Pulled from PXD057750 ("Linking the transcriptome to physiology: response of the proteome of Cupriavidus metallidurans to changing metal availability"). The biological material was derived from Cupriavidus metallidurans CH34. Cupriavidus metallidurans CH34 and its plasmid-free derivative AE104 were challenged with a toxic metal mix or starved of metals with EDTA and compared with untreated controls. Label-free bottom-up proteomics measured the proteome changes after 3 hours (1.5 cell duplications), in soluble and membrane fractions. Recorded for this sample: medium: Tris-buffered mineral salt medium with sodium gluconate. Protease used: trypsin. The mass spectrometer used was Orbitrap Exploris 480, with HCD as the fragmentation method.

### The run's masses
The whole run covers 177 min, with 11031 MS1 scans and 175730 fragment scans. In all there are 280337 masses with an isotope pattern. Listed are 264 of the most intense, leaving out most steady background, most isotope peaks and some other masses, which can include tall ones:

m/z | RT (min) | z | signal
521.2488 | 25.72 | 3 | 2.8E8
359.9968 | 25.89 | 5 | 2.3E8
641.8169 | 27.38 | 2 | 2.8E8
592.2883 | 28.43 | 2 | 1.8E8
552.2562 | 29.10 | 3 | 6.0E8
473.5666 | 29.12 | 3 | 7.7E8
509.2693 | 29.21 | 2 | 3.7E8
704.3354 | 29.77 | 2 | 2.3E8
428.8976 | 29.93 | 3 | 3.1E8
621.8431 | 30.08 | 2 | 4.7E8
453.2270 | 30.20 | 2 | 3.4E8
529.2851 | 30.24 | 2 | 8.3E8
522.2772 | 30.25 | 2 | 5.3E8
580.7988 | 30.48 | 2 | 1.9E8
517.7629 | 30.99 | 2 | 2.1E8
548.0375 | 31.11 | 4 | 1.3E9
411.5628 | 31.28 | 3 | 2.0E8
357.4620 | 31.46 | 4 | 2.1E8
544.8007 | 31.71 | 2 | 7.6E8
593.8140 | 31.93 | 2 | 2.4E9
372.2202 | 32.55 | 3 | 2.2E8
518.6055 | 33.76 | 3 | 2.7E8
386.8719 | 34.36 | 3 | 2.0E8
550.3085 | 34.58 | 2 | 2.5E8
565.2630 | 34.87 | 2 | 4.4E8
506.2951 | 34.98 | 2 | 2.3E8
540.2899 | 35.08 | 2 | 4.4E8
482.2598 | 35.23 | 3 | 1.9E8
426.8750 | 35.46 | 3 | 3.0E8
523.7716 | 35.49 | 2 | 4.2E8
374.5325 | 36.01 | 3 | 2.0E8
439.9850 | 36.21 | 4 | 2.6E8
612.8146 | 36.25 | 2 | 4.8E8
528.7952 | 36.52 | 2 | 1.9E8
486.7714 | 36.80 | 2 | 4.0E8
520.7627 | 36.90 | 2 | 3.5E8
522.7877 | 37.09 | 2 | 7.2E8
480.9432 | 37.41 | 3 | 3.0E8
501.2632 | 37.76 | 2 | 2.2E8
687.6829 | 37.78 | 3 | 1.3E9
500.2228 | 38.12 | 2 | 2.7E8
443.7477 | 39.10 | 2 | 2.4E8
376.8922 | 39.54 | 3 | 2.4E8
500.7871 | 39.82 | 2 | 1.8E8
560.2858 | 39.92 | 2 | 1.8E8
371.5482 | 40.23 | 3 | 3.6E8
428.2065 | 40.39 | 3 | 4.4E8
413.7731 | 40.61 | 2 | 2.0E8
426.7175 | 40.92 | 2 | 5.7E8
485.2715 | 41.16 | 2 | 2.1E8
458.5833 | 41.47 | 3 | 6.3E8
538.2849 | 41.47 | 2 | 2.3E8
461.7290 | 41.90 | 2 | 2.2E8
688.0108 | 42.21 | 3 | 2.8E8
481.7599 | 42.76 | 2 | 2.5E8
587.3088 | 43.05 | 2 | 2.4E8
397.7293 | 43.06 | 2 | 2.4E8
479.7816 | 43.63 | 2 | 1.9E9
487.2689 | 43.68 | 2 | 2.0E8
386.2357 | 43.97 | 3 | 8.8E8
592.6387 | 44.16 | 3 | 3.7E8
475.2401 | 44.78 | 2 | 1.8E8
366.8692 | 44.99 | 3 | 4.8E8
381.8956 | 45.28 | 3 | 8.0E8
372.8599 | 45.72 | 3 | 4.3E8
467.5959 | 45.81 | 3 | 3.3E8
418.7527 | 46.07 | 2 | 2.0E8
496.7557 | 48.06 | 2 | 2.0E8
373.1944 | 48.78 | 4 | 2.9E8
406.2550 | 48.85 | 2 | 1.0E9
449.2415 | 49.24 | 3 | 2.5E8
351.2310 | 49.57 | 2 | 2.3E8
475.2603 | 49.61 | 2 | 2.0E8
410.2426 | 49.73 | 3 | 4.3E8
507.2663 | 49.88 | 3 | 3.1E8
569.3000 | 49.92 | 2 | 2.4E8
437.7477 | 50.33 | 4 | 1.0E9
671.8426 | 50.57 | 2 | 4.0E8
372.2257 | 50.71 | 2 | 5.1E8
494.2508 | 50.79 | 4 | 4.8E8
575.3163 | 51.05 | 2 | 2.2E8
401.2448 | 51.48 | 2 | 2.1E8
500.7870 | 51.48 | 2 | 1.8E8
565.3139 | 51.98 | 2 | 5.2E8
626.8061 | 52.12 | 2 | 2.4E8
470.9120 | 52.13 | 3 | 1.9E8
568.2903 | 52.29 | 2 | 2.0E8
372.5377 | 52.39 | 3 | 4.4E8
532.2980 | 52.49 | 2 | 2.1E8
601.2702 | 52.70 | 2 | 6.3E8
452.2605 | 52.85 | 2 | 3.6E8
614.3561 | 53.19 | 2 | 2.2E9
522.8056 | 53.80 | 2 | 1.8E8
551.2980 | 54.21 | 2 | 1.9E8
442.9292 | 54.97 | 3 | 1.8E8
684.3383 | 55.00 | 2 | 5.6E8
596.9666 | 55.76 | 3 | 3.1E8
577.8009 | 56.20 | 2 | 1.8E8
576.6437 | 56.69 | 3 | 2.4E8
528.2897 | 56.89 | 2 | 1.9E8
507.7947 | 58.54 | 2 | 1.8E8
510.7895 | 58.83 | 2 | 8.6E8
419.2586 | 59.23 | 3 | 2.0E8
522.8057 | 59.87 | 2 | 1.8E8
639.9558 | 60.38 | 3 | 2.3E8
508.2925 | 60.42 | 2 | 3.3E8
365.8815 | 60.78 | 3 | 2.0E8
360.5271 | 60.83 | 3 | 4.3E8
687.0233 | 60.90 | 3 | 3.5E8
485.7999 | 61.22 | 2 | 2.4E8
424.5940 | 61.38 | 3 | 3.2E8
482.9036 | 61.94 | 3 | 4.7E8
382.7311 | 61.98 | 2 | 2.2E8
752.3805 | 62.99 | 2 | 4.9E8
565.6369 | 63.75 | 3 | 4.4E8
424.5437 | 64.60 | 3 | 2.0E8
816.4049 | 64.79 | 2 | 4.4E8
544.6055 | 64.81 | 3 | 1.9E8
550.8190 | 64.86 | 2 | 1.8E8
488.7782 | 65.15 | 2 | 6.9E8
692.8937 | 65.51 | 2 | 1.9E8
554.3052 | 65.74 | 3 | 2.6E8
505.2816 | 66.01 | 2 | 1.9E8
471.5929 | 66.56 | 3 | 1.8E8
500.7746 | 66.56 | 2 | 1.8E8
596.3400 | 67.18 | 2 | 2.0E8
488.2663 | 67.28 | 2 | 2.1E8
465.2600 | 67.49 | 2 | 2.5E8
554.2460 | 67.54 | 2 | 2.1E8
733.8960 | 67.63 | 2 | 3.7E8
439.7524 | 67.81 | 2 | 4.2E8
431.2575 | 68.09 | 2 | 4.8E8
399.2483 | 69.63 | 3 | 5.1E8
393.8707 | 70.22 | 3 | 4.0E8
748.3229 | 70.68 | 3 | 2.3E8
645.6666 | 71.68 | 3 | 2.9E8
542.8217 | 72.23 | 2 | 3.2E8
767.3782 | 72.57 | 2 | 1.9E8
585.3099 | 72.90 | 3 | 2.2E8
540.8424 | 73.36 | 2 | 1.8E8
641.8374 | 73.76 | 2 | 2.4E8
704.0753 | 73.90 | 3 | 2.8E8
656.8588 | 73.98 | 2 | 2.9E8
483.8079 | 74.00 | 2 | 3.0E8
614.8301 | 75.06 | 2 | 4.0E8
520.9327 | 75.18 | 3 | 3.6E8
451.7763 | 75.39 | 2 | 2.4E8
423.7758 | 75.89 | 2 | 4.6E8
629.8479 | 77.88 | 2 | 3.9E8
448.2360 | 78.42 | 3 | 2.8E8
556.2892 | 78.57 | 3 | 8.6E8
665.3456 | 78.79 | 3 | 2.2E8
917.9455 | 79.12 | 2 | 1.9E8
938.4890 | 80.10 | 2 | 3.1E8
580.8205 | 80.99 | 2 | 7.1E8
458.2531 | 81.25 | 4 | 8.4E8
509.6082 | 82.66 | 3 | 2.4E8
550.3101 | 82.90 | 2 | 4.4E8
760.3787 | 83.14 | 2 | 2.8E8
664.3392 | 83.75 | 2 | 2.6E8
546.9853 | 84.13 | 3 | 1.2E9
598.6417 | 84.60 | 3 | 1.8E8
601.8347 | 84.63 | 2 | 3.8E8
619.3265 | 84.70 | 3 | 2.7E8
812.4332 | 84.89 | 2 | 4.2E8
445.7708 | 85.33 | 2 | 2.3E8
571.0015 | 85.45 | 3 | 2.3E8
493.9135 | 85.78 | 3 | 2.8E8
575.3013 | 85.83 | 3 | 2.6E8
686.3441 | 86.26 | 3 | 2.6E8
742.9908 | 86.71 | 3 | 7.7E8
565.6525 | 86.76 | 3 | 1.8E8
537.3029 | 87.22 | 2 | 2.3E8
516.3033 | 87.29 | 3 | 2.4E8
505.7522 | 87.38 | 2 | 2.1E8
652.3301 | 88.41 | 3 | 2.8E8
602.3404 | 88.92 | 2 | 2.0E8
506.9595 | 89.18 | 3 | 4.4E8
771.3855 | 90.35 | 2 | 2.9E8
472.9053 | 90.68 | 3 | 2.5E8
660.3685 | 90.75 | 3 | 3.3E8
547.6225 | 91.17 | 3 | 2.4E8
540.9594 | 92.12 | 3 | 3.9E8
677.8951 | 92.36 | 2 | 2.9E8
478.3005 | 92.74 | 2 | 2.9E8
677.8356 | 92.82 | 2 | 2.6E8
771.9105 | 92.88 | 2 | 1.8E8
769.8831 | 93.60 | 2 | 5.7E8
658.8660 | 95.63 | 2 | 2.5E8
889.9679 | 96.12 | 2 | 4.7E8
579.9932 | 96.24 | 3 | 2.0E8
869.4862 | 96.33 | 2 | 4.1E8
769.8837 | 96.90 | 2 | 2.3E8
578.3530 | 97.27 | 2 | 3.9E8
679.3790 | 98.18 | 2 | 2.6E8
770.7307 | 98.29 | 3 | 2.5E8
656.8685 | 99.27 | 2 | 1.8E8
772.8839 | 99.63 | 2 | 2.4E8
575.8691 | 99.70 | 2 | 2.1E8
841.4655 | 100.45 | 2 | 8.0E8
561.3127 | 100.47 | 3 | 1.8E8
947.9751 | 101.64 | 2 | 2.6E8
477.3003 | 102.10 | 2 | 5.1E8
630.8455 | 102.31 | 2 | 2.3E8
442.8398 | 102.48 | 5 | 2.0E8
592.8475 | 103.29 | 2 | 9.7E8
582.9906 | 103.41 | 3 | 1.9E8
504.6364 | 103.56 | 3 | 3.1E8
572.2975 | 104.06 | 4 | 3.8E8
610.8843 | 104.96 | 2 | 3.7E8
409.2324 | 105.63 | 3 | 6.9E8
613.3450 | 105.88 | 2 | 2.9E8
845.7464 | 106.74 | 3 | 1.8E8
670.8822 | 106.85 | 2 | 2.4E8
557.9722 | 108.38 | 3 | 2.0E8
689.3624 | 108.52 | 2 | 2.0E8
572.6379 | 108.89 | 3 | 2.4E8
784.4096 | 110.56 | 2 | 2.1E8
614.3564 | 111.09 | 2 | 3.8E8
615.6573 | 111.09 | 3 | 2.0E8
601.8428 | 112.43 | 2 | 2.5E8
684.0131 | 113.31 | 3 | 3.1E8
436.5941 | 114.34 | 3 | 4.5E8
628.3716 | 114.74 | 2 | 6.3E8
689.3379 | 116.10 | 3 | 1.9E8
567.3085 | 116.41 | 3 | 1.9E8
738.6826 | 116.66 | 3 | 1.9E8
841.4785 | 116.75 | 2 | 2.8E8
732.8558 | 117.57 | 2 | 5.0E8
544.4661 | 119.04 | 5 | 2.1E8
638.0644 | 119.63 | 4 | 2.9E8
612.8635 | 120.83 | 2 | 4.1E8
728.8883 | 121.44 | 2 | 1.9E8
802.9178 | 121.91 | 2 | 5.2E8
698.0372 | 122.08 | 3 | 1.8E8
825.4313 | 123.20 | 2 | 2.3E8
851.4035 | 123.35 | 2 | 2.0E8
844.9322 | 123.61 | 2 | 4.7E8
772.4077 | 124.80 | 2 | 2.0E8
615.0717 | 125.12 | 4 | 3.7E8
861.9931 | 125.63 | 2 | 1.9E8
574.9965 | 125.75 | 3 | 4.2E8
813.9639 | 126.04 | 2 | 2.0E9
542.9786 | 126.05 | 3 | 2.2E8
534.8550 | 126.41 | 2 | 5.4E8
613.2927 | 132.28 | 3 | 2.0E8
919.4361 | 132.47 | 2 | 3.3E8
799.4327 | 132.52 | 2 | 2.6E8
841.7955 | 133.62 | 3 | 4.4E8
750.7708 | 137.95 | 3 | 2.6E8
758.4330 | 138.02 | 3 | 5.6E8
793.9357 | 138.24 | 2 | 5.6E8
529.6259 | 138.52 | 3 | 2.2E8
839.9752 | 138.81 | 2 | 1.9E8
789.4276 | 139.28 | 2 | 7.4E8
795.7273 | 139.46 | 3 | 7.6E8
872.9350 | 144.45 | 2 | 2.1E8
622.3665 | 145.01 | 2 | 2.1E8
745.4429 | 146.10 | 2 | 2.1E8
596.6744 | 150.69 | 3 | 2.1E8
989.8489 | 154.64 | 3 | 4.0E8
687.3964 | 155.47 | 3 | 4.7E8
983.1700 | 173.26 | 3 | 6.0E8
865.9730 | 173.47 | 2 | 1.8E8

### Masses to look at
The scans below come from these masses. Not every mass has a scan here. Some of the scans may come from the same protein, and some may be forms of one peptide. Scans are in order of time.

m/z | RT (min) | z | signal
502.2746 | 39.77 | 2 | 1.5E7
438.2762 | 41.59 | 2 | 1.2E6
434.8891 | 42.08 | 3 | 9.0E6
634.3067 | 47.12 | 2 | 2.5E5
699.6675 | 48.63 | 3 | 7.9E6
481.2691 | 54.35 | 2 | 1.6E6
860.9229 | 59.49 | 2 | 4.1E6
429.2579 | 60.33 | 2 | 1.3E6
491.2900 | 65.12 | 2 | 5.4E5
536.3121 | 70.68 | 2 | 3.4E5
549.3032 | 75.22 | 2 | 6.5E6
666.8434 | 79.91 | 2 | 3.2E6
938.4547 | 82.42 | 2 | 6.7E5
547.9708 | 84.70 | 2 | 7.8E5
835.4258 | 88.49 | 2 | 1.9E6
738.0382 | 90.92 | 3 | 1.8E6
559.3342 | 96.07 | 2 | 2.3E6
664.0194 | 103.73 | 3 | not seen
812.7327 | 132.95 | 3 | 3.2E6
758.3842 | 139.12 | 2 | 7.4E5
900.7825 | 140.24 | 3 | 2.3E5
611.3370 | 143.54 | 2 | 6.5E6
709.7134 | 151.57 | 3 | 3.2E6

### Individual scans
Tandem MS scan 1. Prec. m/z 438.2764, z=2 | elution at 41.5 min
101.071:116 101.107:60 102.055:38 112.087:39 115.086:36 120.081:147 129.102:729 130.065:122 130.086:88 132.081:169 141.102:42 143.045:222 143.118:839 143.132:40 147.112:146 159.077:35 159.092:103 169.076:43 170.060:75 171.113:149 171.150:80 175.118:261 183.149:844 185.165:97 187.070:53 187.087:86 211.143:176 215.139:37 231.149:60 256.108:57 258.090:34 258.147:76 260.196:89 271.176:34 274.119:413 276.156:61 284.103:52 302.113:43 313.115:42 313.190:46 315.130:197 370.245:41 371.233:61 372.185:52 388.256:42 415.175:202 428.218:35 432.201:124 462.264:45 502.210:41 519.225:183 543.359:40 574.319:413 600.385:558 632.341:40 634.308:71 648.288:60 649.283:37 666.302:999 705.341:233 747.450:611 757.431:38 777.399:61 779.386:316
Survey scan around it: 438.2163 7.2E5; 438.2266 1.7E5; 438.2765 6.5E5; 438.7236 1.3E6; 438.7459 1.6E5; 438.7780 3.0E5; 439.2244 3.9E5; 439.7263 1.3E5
Suggested sequence: KFGAALIR - firm
Protein: Two component transcriptional regulator, winged helix family (Rmet_5798, Q1LB19)
Annotated peaks: 101.107 is a1 | 112.087 is Imm-R-17 | 120.081 is Imm-F | 175.118 is y1 | 271.176 is y2-17 | 543.359 is y5 | 600.385 is y6 | 747.450 is y7

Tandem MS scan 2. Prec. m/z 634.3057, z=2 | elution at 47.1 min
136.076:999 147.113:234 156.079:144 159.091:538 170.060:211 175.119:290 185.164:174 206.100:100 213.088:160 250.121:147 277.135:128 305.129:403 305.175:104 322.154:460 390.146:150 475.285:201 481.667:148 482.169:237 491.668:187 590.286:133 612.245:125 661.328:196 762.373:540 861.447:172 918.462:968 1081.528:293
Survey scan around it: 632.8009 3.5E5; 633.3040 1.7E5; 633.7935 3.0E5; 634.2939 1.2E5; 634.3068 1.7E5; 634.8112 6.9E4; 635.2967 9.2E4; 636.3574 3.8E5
Suggested sequence: WYGVTAEQSAR - firm
Protein: Outer membrane lytic transglycosylase MltA-interacting MipA (Rmet_5596, Q1LBM1)
Annotated peaks: 136.076 is Imm-Y | 159.091 is Imm-W | 175.119 is y1 | 322.154 is a2 | 590.286 is y5 | 661.328 is y6 | 762.373 is y7 | 861.447 is y8 | 918.462 is y9 | 1081.528 is y10

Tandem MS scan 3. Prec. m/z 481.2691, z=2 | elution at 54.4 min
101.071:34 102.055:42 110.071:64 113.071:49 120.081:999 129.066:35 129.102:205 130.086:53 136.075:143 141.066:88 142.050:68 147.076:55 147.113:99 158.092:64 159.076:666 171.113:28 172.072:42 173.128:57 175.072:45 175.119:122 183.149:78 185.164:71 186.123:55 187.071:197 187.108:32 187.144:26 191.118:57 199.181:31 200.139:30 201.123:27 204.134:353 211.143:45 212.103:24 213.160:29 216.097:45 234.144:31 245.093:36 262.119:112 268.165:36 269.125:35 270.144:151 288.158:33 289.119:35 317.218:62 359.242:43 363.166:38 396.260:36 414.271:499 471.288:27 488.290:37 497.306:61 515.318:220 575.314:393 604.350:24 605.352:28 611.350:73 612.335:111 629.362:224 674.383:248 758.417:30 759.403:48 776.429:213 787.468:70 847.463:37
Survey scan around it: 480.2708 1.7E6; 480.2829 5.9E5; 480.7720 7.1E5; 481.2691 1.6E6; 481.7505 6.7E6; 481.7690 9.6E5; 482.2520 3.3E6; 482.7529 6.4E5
Suggested sequence: SSLVSEIAR - firm
Protein: Peptide chain release factor 3 (prfC, Q1LB09)
Annotated peaks: 102.055 is Imm-E | 147.076 is a2 | 158.092 is y1-17 | 175.072 is b2 | 175.119 is y1 | 270.144 is b3-18 | 288.158 is b3 | 359.242 is y3 | 488.290 is y4 | 575.314 is y5 | 674.383 is y6 | 787.468 is y7

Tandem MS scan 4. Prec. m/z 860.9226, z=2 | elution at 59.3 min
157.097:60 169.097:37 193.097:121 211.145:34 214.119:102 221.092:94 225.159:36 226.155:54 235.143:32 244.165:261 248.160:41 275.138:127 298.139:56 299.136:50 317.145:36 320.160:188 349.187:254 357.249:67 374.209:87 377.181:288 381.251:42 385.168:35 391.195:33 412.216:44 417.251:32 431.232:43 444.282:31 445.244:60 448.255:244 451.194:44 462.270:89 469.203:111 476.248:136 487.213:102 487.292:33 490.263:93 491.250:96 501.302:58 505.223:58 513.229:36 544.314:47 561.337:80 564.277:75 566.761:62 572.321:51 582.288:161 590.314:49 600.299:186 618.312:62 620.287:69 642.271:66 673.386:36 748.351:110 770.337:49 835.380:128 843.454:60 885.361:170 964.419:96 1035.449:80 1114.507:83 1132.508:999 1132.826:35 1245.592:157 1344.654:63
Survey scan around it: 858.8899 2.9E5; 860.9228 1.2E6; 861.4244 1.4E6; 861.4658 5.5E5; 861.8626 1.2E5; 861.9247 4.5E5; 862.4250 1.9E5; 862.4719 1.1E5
Suggested sequence: GVGYVIPAESGAEQDTK - firm
Protein: Two component transcriptional regulator, winged helix family (Rmet_5798, Q1LB19)
Annotated peaks: 157.097 is b2 | 214.119 is b3 | 248.160 is y2 | 298.139 is int PAE | 320.160 is int VGY | 349.187 is a4 | 377.181 is b4 | 381.251 is int VIPA | 448.255 is a5 | 476.248 is b5 | 491.250 is y4 | 513.229 is int PAESGA | 566.761 is y11^2 | 620.287 is y5 | 748.351 is y7 | 835.380 is y8 | 964.419 is y9 | 1035.449 is y10 | 1114.507 is y11-18 | 1132.508 is y11 | 1245.592 is y12 | 1344.654 is y13

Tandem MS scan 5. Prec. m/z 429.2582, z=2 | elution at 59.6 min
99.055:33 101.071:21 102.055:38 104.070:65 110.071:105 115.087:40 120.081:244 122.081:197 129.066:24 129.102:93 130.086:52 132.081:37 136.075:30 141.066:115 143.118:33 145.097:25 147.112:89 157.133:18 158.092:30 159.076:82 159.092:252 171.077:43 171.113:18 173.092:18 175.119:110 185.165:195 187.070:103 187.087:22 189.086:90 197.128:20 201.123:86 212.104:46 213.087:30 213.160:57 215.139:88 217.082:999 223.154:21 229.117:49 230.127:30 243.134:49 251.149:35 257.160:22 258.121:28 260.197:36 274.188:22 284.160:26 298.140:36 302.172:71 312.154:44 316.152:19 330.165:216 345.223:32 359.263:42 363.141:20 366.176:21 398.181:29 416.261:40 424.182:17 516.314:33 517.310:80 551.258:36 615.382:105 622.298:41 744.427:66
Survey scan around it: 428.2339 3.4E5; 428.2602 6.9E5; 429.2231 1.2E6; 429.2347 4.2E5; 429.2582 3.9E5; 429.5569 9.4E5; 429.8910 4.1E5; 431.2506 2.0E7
Suggested sequence: IEVELVR - fair
Protein: Peptide chain release factor 3 (prfC, Q1LB09), if the peptide is right
Annotated peaks: 102.055 is Imm-E | 158.092 is y1-17 | 175.119 is y1 | 215.139 is a2 | 243.134 is b2 | 257.160 is y2-17 | 274.188 is y2 | 516.314 is y4 | 615.382 is y5 | 744.427 is y6

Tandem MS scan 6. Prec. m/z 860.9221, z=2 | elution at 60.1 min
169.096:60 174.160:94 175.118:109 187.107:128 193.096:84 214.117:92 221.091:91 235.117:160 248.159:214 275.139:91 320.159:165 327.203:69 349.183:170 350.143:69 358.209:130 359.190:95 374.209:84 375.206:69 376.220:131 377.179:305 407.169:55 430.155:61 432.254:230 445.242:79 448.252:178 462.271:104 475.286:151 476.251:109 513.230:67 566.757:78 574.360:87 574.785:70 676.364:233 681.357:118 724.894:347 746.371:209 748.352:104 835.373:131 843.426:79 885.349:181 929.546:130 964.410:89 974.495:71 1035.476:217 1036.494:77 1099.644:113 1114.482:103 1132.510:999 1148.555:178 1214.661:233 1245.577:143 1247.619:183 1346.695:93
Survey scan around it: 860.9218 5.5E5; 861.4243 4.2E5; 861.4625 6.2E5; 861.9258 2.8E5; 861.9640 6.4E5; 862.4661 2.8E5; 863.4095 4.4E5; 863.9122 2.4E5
Same precursor as scan 4. The peaks in common include scan 4's b5, y2, y7, y8, y9, y11, y11^2 and y12.
Suggested sequence: GVGYVIPAESGAEQDTK - firm
Protein: Two component transcriptional regulator, winged helix family (Rmet_5798, Q1LB19)
Annotated peaks: 214.117 is b3 | 248.159 is y2 | 320.159 is int VGY | 349.183 is a4 | 376.220 is int YVI | 377.179 is b4 | 448.252 is a5 | 476.251 is b5 | 513.230 is int PAESGA | 566.757 is y11^2 | 748.352 is y7 | 835.373 is y8 | 964.410 is y9 | 1035.476 is y10 | 1114.482 is y11-18 | 1132.510 is y11 | 1245.577 is y12

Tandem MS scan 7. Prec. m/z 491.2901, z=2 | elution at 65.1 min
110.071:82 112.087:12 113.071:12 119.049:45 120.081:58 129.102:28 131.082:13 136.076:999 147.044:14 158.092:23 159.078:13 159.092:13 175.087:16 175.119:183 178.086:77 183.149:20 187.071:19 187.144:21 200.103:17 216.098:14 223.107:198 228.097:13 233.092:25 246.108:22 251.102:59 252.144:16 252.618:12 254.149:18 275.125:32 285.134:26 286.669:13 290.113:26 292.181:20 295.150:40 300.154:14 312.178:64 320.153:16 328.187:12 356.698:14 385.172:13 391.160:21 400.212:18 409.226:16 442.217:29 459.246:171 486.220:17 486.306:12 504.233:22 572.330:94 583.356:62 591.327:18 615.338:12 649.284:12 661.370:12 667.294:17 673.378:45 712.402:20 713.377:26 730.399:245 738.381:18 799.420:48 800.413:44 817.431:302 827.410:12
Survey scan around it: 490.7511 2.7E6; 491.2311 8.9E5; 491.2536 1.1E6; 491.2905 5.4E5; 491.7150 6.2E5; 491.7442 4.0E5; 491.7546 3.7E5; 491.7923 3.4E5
Suggested sequence: EGLVPPITR - good
Protein: catechol 1,2-dioxygenase (catA, Q1LMG6)
Annotated peaks: 112.087 is Imm-R-17 | 158.092 is y1-17 | 159.078 is a2 | 175.119 is y1 | 187.071 is b2 | 292.181 is y5^2 | 300.154 is b3 | 486.306 is y4 | 583.356 is y5

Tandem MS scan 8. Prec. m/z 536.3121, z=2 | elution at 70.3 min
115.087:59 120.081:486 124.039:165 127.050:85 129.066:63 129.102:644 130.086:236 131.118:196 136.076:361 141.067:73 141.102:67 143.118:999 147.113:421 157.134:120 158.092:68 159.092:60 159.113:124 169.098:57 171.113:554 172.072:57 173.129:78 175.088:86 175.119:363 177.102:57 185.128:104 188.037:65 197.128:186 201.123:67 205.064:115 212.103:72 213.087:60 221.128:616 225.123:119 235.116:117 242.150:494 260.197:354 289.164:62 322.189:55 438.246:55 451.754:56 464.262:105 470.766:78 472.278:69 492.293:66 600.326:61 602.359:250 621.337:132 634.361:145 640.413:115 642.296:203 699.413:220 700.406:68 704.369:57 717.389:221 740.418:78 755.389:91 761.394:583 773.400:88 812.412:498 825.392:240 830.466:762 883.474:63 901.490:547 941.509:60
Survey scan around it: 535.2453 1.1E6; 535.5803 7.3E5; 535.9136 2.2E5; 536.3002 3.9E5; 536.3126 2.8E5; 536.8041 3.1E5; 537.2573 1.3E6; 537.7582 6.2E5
Suggested sequence: IQIDTVLNR - firm
Protein: catechol 1,2-dioxygenase (catA, Q1LMG6)
Annotated peaks: 158.092 is y1-17 | 175.119 is y1 | 225.123 is b2-17 | 242.150 is b2 | 289.164 is y2 | 470.766 is y8-18^2 | 602.359 is y5 | 717.389 is y6 | 830.466 is y7 | 941.509 is y8-17

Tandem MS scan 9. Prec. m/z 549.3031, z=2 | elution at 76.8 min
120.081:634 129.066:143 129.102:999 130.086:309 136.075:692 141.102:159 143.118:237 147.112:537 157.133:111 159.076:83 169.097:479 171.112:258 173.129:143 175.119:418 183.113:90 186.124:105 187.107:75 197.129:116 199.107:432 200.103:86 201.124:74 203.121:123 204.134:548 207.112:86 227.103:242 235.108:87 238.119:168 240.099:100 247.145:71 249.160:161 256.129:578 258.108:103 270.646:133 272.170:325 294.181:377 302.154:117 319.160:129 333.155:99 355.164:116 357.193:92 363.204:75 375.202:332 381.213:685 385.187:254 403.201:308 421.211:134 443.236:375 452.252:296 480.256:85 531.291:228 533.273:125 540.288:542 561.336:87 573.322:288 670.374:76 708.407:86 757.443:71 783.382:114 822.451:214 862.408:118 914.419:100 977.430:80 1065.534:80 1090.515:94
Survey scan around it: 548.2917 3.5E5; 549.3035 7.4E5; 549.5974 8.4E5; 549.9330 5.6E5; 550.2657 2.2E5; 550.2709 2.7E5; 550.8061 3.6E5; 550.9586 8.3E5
Suggested sequence: none found

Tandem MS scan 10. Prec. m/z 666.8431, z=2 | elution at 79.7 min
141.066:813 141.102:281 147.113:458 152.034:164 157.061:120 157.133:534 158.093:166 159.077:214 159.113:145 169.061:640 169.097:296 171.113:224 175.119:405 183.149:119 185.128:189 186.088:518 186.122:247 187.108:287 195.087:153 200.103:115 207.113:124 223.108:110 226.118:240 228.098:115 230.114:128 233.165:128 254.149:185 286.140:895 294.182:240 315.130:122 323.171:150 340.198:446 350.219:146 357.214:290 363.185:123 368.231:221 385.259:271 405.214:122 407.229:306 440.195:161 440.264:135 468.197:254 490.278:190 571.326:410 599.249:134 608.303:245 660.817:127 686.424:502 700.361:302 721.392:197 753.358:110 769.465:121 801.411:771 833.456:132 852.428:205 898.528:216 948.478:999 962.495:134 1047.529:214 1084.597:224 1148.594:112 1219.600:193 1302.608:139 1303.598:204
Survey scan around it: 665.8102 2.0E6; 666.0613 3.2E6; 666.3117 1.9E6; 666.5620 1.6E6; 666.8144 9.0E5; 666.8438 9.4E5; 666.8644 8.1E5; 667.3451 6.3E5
Suggested sequence: LGDVFTEGEPLR - firm
Protein: Peptide chain release factor 3 (prfC, Q1LB09)
Annotated peaks: 158.093 is y1-17 | 171.113 is b2 | 175.119 is y1 | 286.140 is b3 | 368.231 is y3-17 | 385.259 is y3 | 571.326 is y5 | 700.361 is y6 | 801.411 is y7 | 948.478 is y8 | 1219.600 is y11
Probable co-eluting peptide: AISVEM[+15.9949]PTTLVR [z=2] - 185.128 is b2 | 686.424 is y6 | 833.456 is y7 | 962.495 is y8 | 1148.594 is y10

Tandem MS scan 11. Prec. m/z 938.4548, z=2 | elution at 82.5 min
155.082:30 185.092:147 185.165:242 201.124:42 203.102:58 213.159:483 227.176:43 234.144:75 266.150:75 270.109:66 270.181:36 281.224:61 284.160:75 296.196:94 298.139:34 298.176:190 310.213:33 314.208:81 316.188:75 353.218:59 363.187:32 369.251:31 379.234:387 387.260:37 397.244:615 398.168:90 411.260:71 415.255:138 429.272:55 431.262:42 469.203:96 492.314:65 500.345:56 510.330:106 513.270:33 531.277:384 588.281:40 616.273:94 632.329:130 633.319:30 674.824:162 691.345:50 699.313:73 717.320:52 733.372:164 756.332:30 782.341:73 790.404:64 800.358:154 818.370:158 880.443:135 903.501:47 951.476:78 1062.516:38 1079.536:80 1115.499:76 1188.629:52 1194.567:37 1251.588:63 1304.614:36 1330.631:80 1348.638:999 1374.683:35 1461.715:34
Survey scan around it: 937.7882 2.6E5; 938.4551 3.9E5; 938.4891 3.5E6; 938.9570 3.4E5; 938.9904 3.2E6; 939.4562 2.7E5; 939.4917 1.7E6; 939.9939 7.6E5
Suggested sequence: LDDGTGEGEVLVMEGQVK - good
Protein: catechol 1,2-dioxygenase (catA, Q1LMG6)
Annotated peaks: 201.124 is a2 | 431.262 is y4 | 691.345 is y6 | 790.404 is y7 | 903.501 is y8 | 1188.629 is y11 | 1374.683 is y13
Probable co-eluting peptide: IVTTIPGDQAFTTPAESK [z=2] - 213.159 is b2 | 234.144 is y2 | 314.208 is b3 | 363.187 is y3 | 415.255 is b4 | 531.277 is y5 | 632.329 is y6 | 733.372 is y7 | 880.443 is y8 | 951.476 is y9 | 1079.536 is y10 | 1194.567 is y11 | 1251.588 is y12 | 1348.638 is y13 | 1461.715 is y14

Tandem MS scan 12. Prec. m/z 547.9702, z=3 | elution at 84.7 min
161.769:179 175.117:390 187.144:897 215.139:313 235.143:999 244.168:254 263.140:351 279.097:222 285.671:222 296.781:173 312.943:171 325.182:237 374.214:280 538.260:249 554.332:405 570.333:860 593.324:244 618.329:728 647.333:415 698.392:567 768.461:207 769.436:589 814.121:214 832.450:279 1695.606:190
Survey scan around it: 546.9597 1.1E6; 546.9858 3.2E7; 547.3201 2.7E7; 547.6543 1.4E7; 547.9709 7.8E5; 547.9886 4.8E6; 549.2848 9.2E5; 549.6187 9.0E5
Suggested sequence: TIEGPLYVAGAPVAQR - good
Protein: catechol 1,2-dioxygenase (catA, Q1LMG6)
Annotated peaks: 175.117 is y1 | 187.144 is a2 | 215.139 is b2 | 235.143 is int YV-28 | 263.140 is int YV | 285.671 is y5^2 | 374.214 is y3 | 570.333 is y5 | 593.324 is b6-18 | 698.392 is y7 | 769.436 is y8

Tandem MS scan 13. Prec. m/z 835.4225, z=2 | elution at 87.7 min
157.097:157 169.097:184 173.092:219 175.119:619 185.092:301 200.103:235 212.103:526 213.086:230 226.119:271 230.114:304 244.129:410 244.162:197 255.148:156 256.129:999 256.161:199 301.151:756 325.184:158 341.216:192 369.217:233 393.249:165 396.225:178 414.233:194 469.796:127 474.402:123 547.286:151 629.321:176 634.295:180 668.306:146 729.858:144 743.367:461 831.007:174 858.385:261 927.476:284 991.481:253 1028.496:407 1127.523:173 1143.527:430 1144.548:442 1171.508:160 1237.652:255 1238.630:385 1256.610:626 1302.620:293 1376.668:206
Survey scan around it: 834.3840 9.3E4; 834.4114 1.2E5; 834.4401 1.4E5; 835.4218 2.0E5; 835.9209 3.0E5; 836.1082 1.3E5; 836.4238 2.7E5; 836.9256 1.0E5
Suggested sequence: GTAAIIDGIDNPELDR - firm
Protein: Peptide chain release factor 3 (prfC, Q1LB09)
Annotated peaks: 173.092 is int TA | 175.119 is y1 | 212.103 is b3-18 | 226.119 is int TAA-18 | 230.114 is b3 | 244.129 is int TAA | 301.151 is b4 | 396.225 is b5-18 | 414.233 is b5 | 629.321 is y5 | 743.367 is y6 | 858.385 is y7 | 927.476 is b10 | 1028.496 is y9 | 1143.527 is y10 | 1256.610 is y11

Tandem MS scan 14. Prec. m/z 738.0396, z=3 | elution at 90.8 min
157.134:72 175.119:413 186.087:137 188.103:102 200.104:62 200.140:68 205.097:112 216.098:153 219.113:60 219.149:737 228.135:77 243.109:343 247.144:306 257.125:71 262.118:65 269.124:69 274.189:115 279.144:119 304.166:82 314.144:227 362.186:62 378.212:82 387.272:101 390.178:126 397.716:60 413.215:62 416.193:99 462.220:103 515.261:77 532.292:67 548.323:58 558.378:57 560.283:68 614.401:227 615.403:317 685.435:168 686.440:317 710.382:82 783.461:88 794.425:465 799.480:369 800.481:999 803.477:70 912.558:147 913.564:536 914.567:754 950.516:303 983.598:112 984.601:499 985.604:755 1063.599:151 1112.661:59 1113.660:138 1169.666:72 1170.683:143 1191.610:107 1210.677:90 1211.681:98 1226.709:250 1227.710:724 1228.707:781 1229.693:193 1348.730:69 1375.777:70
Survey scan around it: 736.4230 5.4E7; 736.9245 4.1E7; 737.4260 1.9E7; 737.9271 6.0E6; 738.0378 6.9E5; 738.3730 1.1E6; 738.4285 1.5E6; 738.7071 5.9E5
Suggested sequence: NTTEEAFAGDIIGVPNHGTIR - good
Protein: Peptide chain release factor 3 (prfC, Q1LB09)
Annotated peaks: 175.119 is y1 | 188.103 is a2 | 216.098 is b2 | 397.716 is y7^2 | 710.382 is y14^2 | 794.425 is y7 | 950.516 is y9 | 1063.599 is y10 | 1348.730 is y13

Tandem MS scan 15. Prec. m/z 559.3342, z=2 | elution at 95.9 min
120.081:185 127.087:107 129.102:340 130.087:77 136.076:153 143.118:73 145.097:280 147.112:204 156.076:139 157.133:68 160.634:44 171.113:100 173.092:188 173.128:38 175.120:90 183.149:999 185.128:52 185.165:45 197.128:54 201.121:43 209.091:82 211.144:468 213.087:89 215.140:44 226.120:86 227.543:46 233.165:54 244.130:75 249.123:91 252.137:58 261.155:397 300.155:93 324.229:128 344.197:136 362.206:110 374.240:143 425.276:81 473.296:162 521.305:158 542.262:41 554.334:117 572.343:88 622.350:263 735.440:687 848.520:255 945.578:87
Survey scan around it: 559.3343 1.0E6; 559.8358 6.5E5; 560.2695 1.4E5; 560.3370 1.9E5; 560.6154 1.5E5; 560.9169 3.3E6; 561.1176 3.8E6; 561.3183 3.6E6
Suggested sequence: ATPILTFINK - firm
Protein: Peptide chain release factor 3 (prfC, Q1LB09)
Annotated peaks: 120.081 is Imm-F | 129.102 is y1-18 | 130.087 is y1-17 | 145.097 is a2 | 147.112 is y1 | 173.092 is b2 | 183.149 is int PI-28 | 197.128 is int LT-18 | 211.144 is int PI | 215.140 is int LT | 244.130 is y2-17 | 249.123 is int TF | 252.137 is b3-18 | 261.155 is y2 | 324.229 is int PIL | 344.197 is int LTF-18 | 362.206 is int LTF | 374.240 is y3 | 425.276 is int TPIL | 473.296 is y8^2 | 521.305 is y4 | 572.343 is int PILTF | 622.350 is y5 | 735.440 is y6 | 848.520 is y7 | 945.578 is y8

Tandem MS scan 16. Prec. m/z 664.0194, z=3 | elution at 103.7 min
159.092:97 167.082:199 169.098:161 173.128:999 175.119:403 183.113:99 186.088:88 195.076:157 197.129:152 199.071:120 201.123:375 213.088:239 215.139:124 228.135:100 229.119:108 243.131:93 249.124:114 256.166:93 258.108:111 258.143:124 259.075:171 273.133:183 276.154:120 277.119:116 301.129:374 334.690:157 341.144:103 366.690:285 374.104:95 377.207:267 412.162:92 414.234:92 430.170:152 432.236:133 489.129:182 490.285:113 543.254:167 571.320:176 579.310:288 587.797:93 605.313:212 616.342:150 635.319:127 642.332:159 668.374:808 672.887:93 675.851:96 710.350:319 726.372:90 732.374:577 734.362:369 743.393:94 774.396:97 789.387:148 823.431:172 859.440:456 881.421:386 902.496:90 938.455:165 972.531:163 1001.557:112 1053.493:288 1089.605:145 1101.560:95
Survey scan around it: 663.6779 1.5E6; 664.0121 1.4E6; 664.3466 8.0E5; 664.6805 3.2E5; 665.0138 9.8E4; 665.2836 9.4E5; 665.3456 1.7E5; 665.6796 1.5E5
Suggested sequence: VSDAAAMAALGVDKPFASIR - tentative
Protein: catechol 1,2-dioxygenase (catA, Q1LMG6), if the peptide is right
Annotated peaks: 169.098 is b2-18 | 175.119 is y1 | 672.887 is y13^2 | 1089.605 is y10
Probable co-eluting peptide: HYEIVFIVHPDQSEQVPAM[+15.9949]IER [z=4] - 301.129 is b2 | 430.170 is b3 | 543.254 is b4 | 635.319 is y5 | 732.374 is y6 | 789.387 is b6

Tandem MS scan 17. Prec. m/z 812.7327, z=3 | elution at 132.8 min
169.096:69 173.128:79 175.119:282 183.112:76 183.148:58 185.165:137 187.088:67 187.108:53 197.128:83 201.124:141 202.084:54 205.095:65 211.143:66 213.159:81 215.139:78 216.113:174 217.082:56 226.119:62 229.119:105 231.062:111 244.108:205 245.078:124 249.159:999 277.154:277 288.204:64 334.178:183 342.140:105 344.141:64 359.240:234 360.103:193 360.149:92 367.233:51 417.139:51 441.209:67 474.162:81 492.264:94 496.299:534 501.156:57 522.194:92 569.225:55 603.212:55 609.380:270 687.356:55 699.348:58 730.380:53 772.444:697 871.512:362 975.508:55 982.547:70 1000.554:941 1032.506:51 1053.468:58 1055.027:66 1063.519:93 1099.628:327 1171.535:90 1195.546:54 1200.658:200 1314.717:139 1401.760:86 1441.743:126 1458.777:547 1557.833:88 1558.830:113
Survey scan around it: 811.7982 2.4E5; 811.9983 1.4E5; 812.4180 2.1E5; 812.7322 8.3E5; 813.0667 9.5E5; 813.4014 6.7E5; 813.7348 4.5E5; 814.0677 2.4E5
Suggested sequence: LYGWDDEVGSNTVEVYIHALR - firm
Protein: Two component transcriptional regulator, winged helix family (Rmet_5798, Q1LB19)
Annotated peaks: 173.128 is int TV-28 | 175.119 is y1 | 183.112 is int TV-18 | 201.124 is int TV | 202.084 is int SN | 216.113 is int GW-28 | 217.082 is int DE-28 | 229.119 is int EV | 231.062 is int DD | 244.108 is int GW | 245.078 is int DE | 249.159 is a2 | 277.154 is b2 | 288.204 is y2 | 334.178 is b3 | 359.240 is y3 | 360.103 is int DDE | 360.149 is int GSNT | 417.139 is int WDD | 474.162 is int GWDD | 492.264 is y8-17^2 | 496.299 is y4 | 522.194 is int YGWD | 609.380 is y5 | 772.444 is y6 | 871.512 is y7 | 982.547 is y8-18 | 1000.554 is y8 | 1099.628 is y9 | 1200.658 is y10 | 1314.717 is y11 | 1401.760 is y12 | 1441.743 is y13-17 | 1458.777 is y13 | 1557.833 is y14 | 1558.830 is y14 isotope

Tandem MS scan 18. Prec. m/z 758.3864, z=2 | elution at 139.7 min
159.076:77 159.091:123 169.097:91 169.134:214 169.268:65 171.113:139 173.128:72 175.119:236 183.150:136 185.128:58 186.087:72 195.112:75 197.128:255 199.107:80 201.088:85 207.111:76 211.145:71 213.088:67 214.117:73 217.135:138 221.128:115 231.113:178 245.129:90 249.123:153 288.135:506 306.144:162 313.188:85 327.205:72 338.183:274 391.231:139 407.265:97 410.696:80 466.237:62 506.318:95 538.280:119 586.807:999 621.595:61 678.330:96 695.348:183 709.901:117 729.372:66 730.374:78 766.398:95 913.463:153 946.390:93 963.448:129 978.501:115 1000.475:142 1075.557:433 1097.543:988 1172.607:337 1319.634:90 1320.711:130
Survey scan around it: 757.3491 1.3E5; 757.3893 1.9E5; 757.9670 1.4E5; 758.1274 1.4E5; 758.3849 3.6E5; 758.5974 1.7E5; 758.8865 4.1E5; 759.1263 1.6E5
Suggested sequence: FTGIPSFAPEFFR - firm
Protein: Peptide chain release factor 3 (prfC, Q1LB09)
Annotated peaks: 175.119 is y1 | 221.128 is a2 | 231.113 is b2-18 | 249.123 is b2 | 288.135 is b3-18 | 306.144 is b3 | 678.330 is y5-17 | 695.348 is y5 | 766.398 is y6 | 913.463 is y7 | 1000.475 is y8 | 1097.543 is y9

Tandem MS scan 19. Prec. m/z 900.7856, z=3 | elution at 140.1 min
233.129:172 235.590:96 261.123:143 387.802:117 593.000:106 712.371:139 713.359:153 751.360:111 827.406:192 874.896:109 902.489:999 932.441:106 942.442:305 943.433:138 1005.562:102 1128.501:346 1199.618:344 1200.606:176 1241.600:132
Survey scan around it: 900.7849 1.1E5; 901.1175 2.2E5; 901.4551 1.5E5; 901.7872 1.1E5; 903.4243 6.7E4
Suggested sequence: KLTTQINIDGDPYLWDDFAFATR - good
Protein: catechol 1,2-dioxygenase (catA, Q1LMG6)
Annotated peaks: 712.371 is y6 | 751.360 is y12^2 | 827.406 is y7 | 942.442 is y8 | 1128.501 is y9 | 1199.618 is b11 | 1241.600 is y10

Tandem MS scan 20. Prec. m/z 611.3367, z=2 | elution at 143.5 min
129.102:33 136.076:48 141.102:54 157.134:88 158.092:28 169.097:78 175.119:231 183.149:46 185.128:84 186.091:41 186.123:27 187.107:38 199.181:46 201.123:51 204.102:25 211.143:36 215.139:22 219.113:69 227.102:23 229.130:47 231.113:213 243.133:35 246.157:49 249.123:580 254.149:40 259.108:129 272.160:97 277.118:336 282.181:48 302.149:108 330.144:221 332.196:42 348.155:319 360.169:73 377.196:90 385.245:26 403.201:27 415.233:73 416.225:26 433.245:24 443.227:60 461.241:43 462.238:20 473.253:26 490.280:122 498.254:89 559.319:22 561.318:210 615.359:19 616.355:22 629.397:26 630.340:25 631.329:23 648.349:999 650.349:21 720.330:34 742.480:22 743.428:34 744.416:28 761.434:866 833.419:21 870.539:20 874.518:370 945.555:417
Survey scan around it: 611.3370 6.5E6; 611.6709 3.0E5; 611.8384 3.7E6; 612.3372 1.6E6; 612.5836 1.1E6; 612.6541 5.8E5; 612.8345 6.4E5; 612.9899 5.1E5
Suggested sequence: EFALLSALMAR - firm
Protein: Two component transcriptional regulator, winged helix family (Rmet_5798, Q1LB19)
Annotated peaks: 157.134 is int AL-28 | 158.092 is y1-17 | 175.119 is y1 | 185.128 is int AL | 201.123 is int LS | 219.113 is int FA | 229.130 is y2-17 | 246.157 is y2 | 249.123 is a2 | 254.149 is int LSA-18 | 259.108 is b2-18 | 272.160 is int LSA | 277.118 is b2 | 330.144 is b3-18 | 332.196 is int FAL | 348.155 is b3 | 360.169 is y3-17 | 377.196 is y3 | 385.245 is int ALLS | 403.201 is int SALM | 433.245 is a4 | 443.227 is b4-18 | 461.241 is b4 | 473.253 is y4-17 | 490.280 is y4 | 561.318 is y5 | 630.340 is y6-18 | 631.329 is y6-17 | 648.349 is y6 | 743.428 is y7-18 | 761.434 is y7 | 874.518 is y8 | 945.555 is y9

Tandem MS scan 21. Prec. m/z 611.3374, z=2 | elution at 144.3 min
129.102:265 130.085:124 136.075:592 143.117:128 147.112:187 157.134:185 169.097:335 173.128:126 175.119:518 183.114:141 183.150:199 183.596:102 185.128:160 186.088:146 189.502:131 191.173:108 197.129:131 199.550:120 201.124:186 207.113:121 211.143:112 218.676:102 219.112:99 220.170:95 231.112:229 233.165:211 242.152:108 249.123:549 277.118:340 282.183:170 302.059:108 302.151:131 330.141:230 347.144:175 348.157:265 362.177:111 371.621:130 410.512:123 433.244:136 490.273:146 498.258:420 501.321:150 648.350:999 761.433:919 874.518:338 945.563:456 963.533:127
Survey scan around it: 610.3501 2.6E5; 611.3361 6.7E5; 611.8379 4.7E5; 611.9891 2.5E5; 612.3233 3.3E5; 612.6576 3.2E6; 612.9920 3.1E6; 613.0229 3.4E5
Same precursor as scan 20. Shared peaks include that scan's b2, b3, y1, y6, y7, y8 and y9.
Suggested sequence: EFALLSALMAR - firm
Protein: Two component transcriptional regulator, winged helix family (Rmet_5798, Q1LB19)
Annotated peaks: 157.134 is int AL-28 | 173.128 is int LS-28 | 175.119 is y1 | 183.114 is int LS-18 | 185.128 is int AL | 201.124 is int LS | 219.112 is int FA | 249.123 is a2 | 277.118 is b2 | 330.141 is b3-18 | 348.157 is b3 | 648.350 is y6 | 761.433 is y7 | 874.518 is y8 | 945.563 is y9

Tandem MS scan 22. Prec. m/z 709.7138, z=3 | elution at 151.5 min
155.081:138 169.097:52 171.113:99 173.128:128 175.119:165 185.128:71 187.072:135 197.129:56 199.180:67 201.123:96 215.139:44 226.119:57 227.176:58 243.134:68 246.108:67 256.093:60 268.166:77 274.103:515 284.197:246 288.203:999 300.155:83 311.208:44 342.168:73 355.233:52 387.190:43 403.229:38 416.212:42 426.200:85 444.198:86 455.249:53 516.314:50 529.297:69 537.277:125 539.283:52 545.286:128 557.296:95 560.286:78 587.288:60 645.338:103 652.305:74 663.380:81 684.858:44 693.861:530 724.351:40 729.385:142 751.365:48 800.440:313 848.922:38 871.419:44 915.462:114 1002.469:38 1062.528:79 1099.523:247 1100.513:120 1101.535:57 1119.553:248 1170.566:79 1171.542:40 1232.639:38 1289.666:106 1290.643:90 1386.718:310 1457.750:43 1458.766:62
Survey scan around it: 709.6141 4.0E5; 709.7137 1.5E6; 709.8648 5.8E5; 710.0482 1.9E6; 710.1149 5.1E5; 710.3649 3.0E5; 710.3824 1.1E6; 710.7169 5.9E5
Suggested sequence: SGELGLIAPGLGFDHFLDLR - firm
Protein: catechol 1,2-dioxygenase (catA, Q1LMG6)
Annotated peaks: 155.081 is int PG | 169.097 is int AP | 171.113 is int LG | 175.119 is y1 | 185.128 is int IA | 187.072 is int GE | 199.180 is int LI-28 | 215.139 is int EL-28 | 226.119 is int APG | 227.176 is int LI | 243.134 is int EL | 246.108 is a3 | 256.093 is b3-18 | 268.166 is int PGL | 274.103 is b3 | 284.197 is int LGL | 288.203 is y2 | 300.155 is int GEL | 355.233 is int GLIA | 387.190 is b4 | 403.229 is y3 | 426.200 is b5-18 | 516.314 is y4 | 529.297 is a6 | 539.283 is b6-18 | 557.296 is b6 | 560.286 is y9^2 | 645.338 is y11^2 | 663.380 is y5 | 684.858 is y12-18^2 | 693.861 is y12^2 | 729.385 is y13^2 | 800.440 is y6 | 915.462 is y7 | 1062.528 is y8 | 1101.535 is y9-18 | 1119.553 is y9 | 1232.639 is y10 | 1289.666 is y11 | 1386.718 is y12 | 1457.750 is y13 | 1458.766 is y13 isotope

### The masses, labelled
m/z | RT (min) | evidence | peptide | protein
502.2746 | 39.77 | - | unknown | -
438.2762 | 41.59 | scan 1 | KFGAALIR | Two component transcriptional regulator, winged helix family (Q1LB19)
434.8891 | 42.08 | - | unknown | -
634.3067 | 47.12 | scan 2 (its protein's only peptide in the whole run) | WYGVTAEQSAR | Outer membrane lytic transglycosylase MltA-interacting MipA (Q1LBM1) (rests on one peptide)
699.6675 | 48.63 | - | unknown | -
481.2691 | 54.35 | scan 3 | SSLVSEIAR | prfC
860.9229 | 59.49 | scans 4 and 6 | GVGYVIPAESGAEQDTK | Two component transcriptional regulator, winged helix family (Q1LB19)
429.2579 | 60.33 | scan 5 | IEVELVR (uncertain) | prfC, if the peptide is right
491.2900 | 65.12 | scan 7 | EGLVPPITR | catA
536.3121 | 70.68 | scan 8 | IQIDTVLNR | catA
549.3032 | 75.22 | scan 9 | unknown | -
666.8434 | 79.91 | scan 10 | LGDVFTEGEPLR | prfC
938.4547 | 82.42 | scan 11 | LDDGTGEGEVLVMEGQVK | catA
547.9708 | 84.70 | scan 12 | TIEGPLYVAGAPVAQR | catA
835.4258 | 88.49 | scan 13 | GTAAIIDGIDNPELDR | prfC
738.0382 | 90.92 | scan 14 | NTTEEAFAGDIIGVPNHGTIR | prfC
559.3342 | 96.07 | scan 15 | ATPILTFINK | prfC
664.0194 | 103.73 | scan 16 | VSDAAAMAALGVDKPFASIR (only a guess) | catA, if the peptide is right
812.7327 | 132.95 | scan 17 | LYGWDDEVGSNTVEVYIHALR | Two component transcriptional regulator, winged helix family (Q1LB19)
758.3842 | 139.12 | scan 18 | FTGIPSFAPEFFR | prfC
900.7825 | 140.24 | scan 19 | KLTTQINIDGDPYLWDDFAFATR | catA
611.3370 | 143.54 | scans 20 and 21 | EFALLSALMAR | Two component transcriptional regulator, winged helix family (Q1LB19)
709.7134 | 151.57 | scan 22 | SGELGLIAPGLGFDHFLDLR | catA

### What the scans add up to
- Scans 1, 4, 6, 17, 20 and 21: 4 peptides of Two component transcriptional regulator, winged helix family (Rmet_5798, Q1LB19). These scans cover residues 161-171, 185-205, 207-214 and 218-234 of its 242 residues.
- Scans 3, 10, 13, 14, 15 and 18: 6 peptides of Peptide chain release factor 3 (prfC, Q1LB09). These scans cover residues 2-10, 138-147, 204-219 and 355-400 of its 530 residues. Scan 5 may belong here too.
- Scans 7, 8, 11, 12, 19 and 22: 6 peptides of catechol 1,2-dioxygenase (catA, Q1LMG6). These scans cover residues 4-12, 63-82, 99-114, 118-135 and 228-259 of its 305 residues. Scan 16 may belong here too.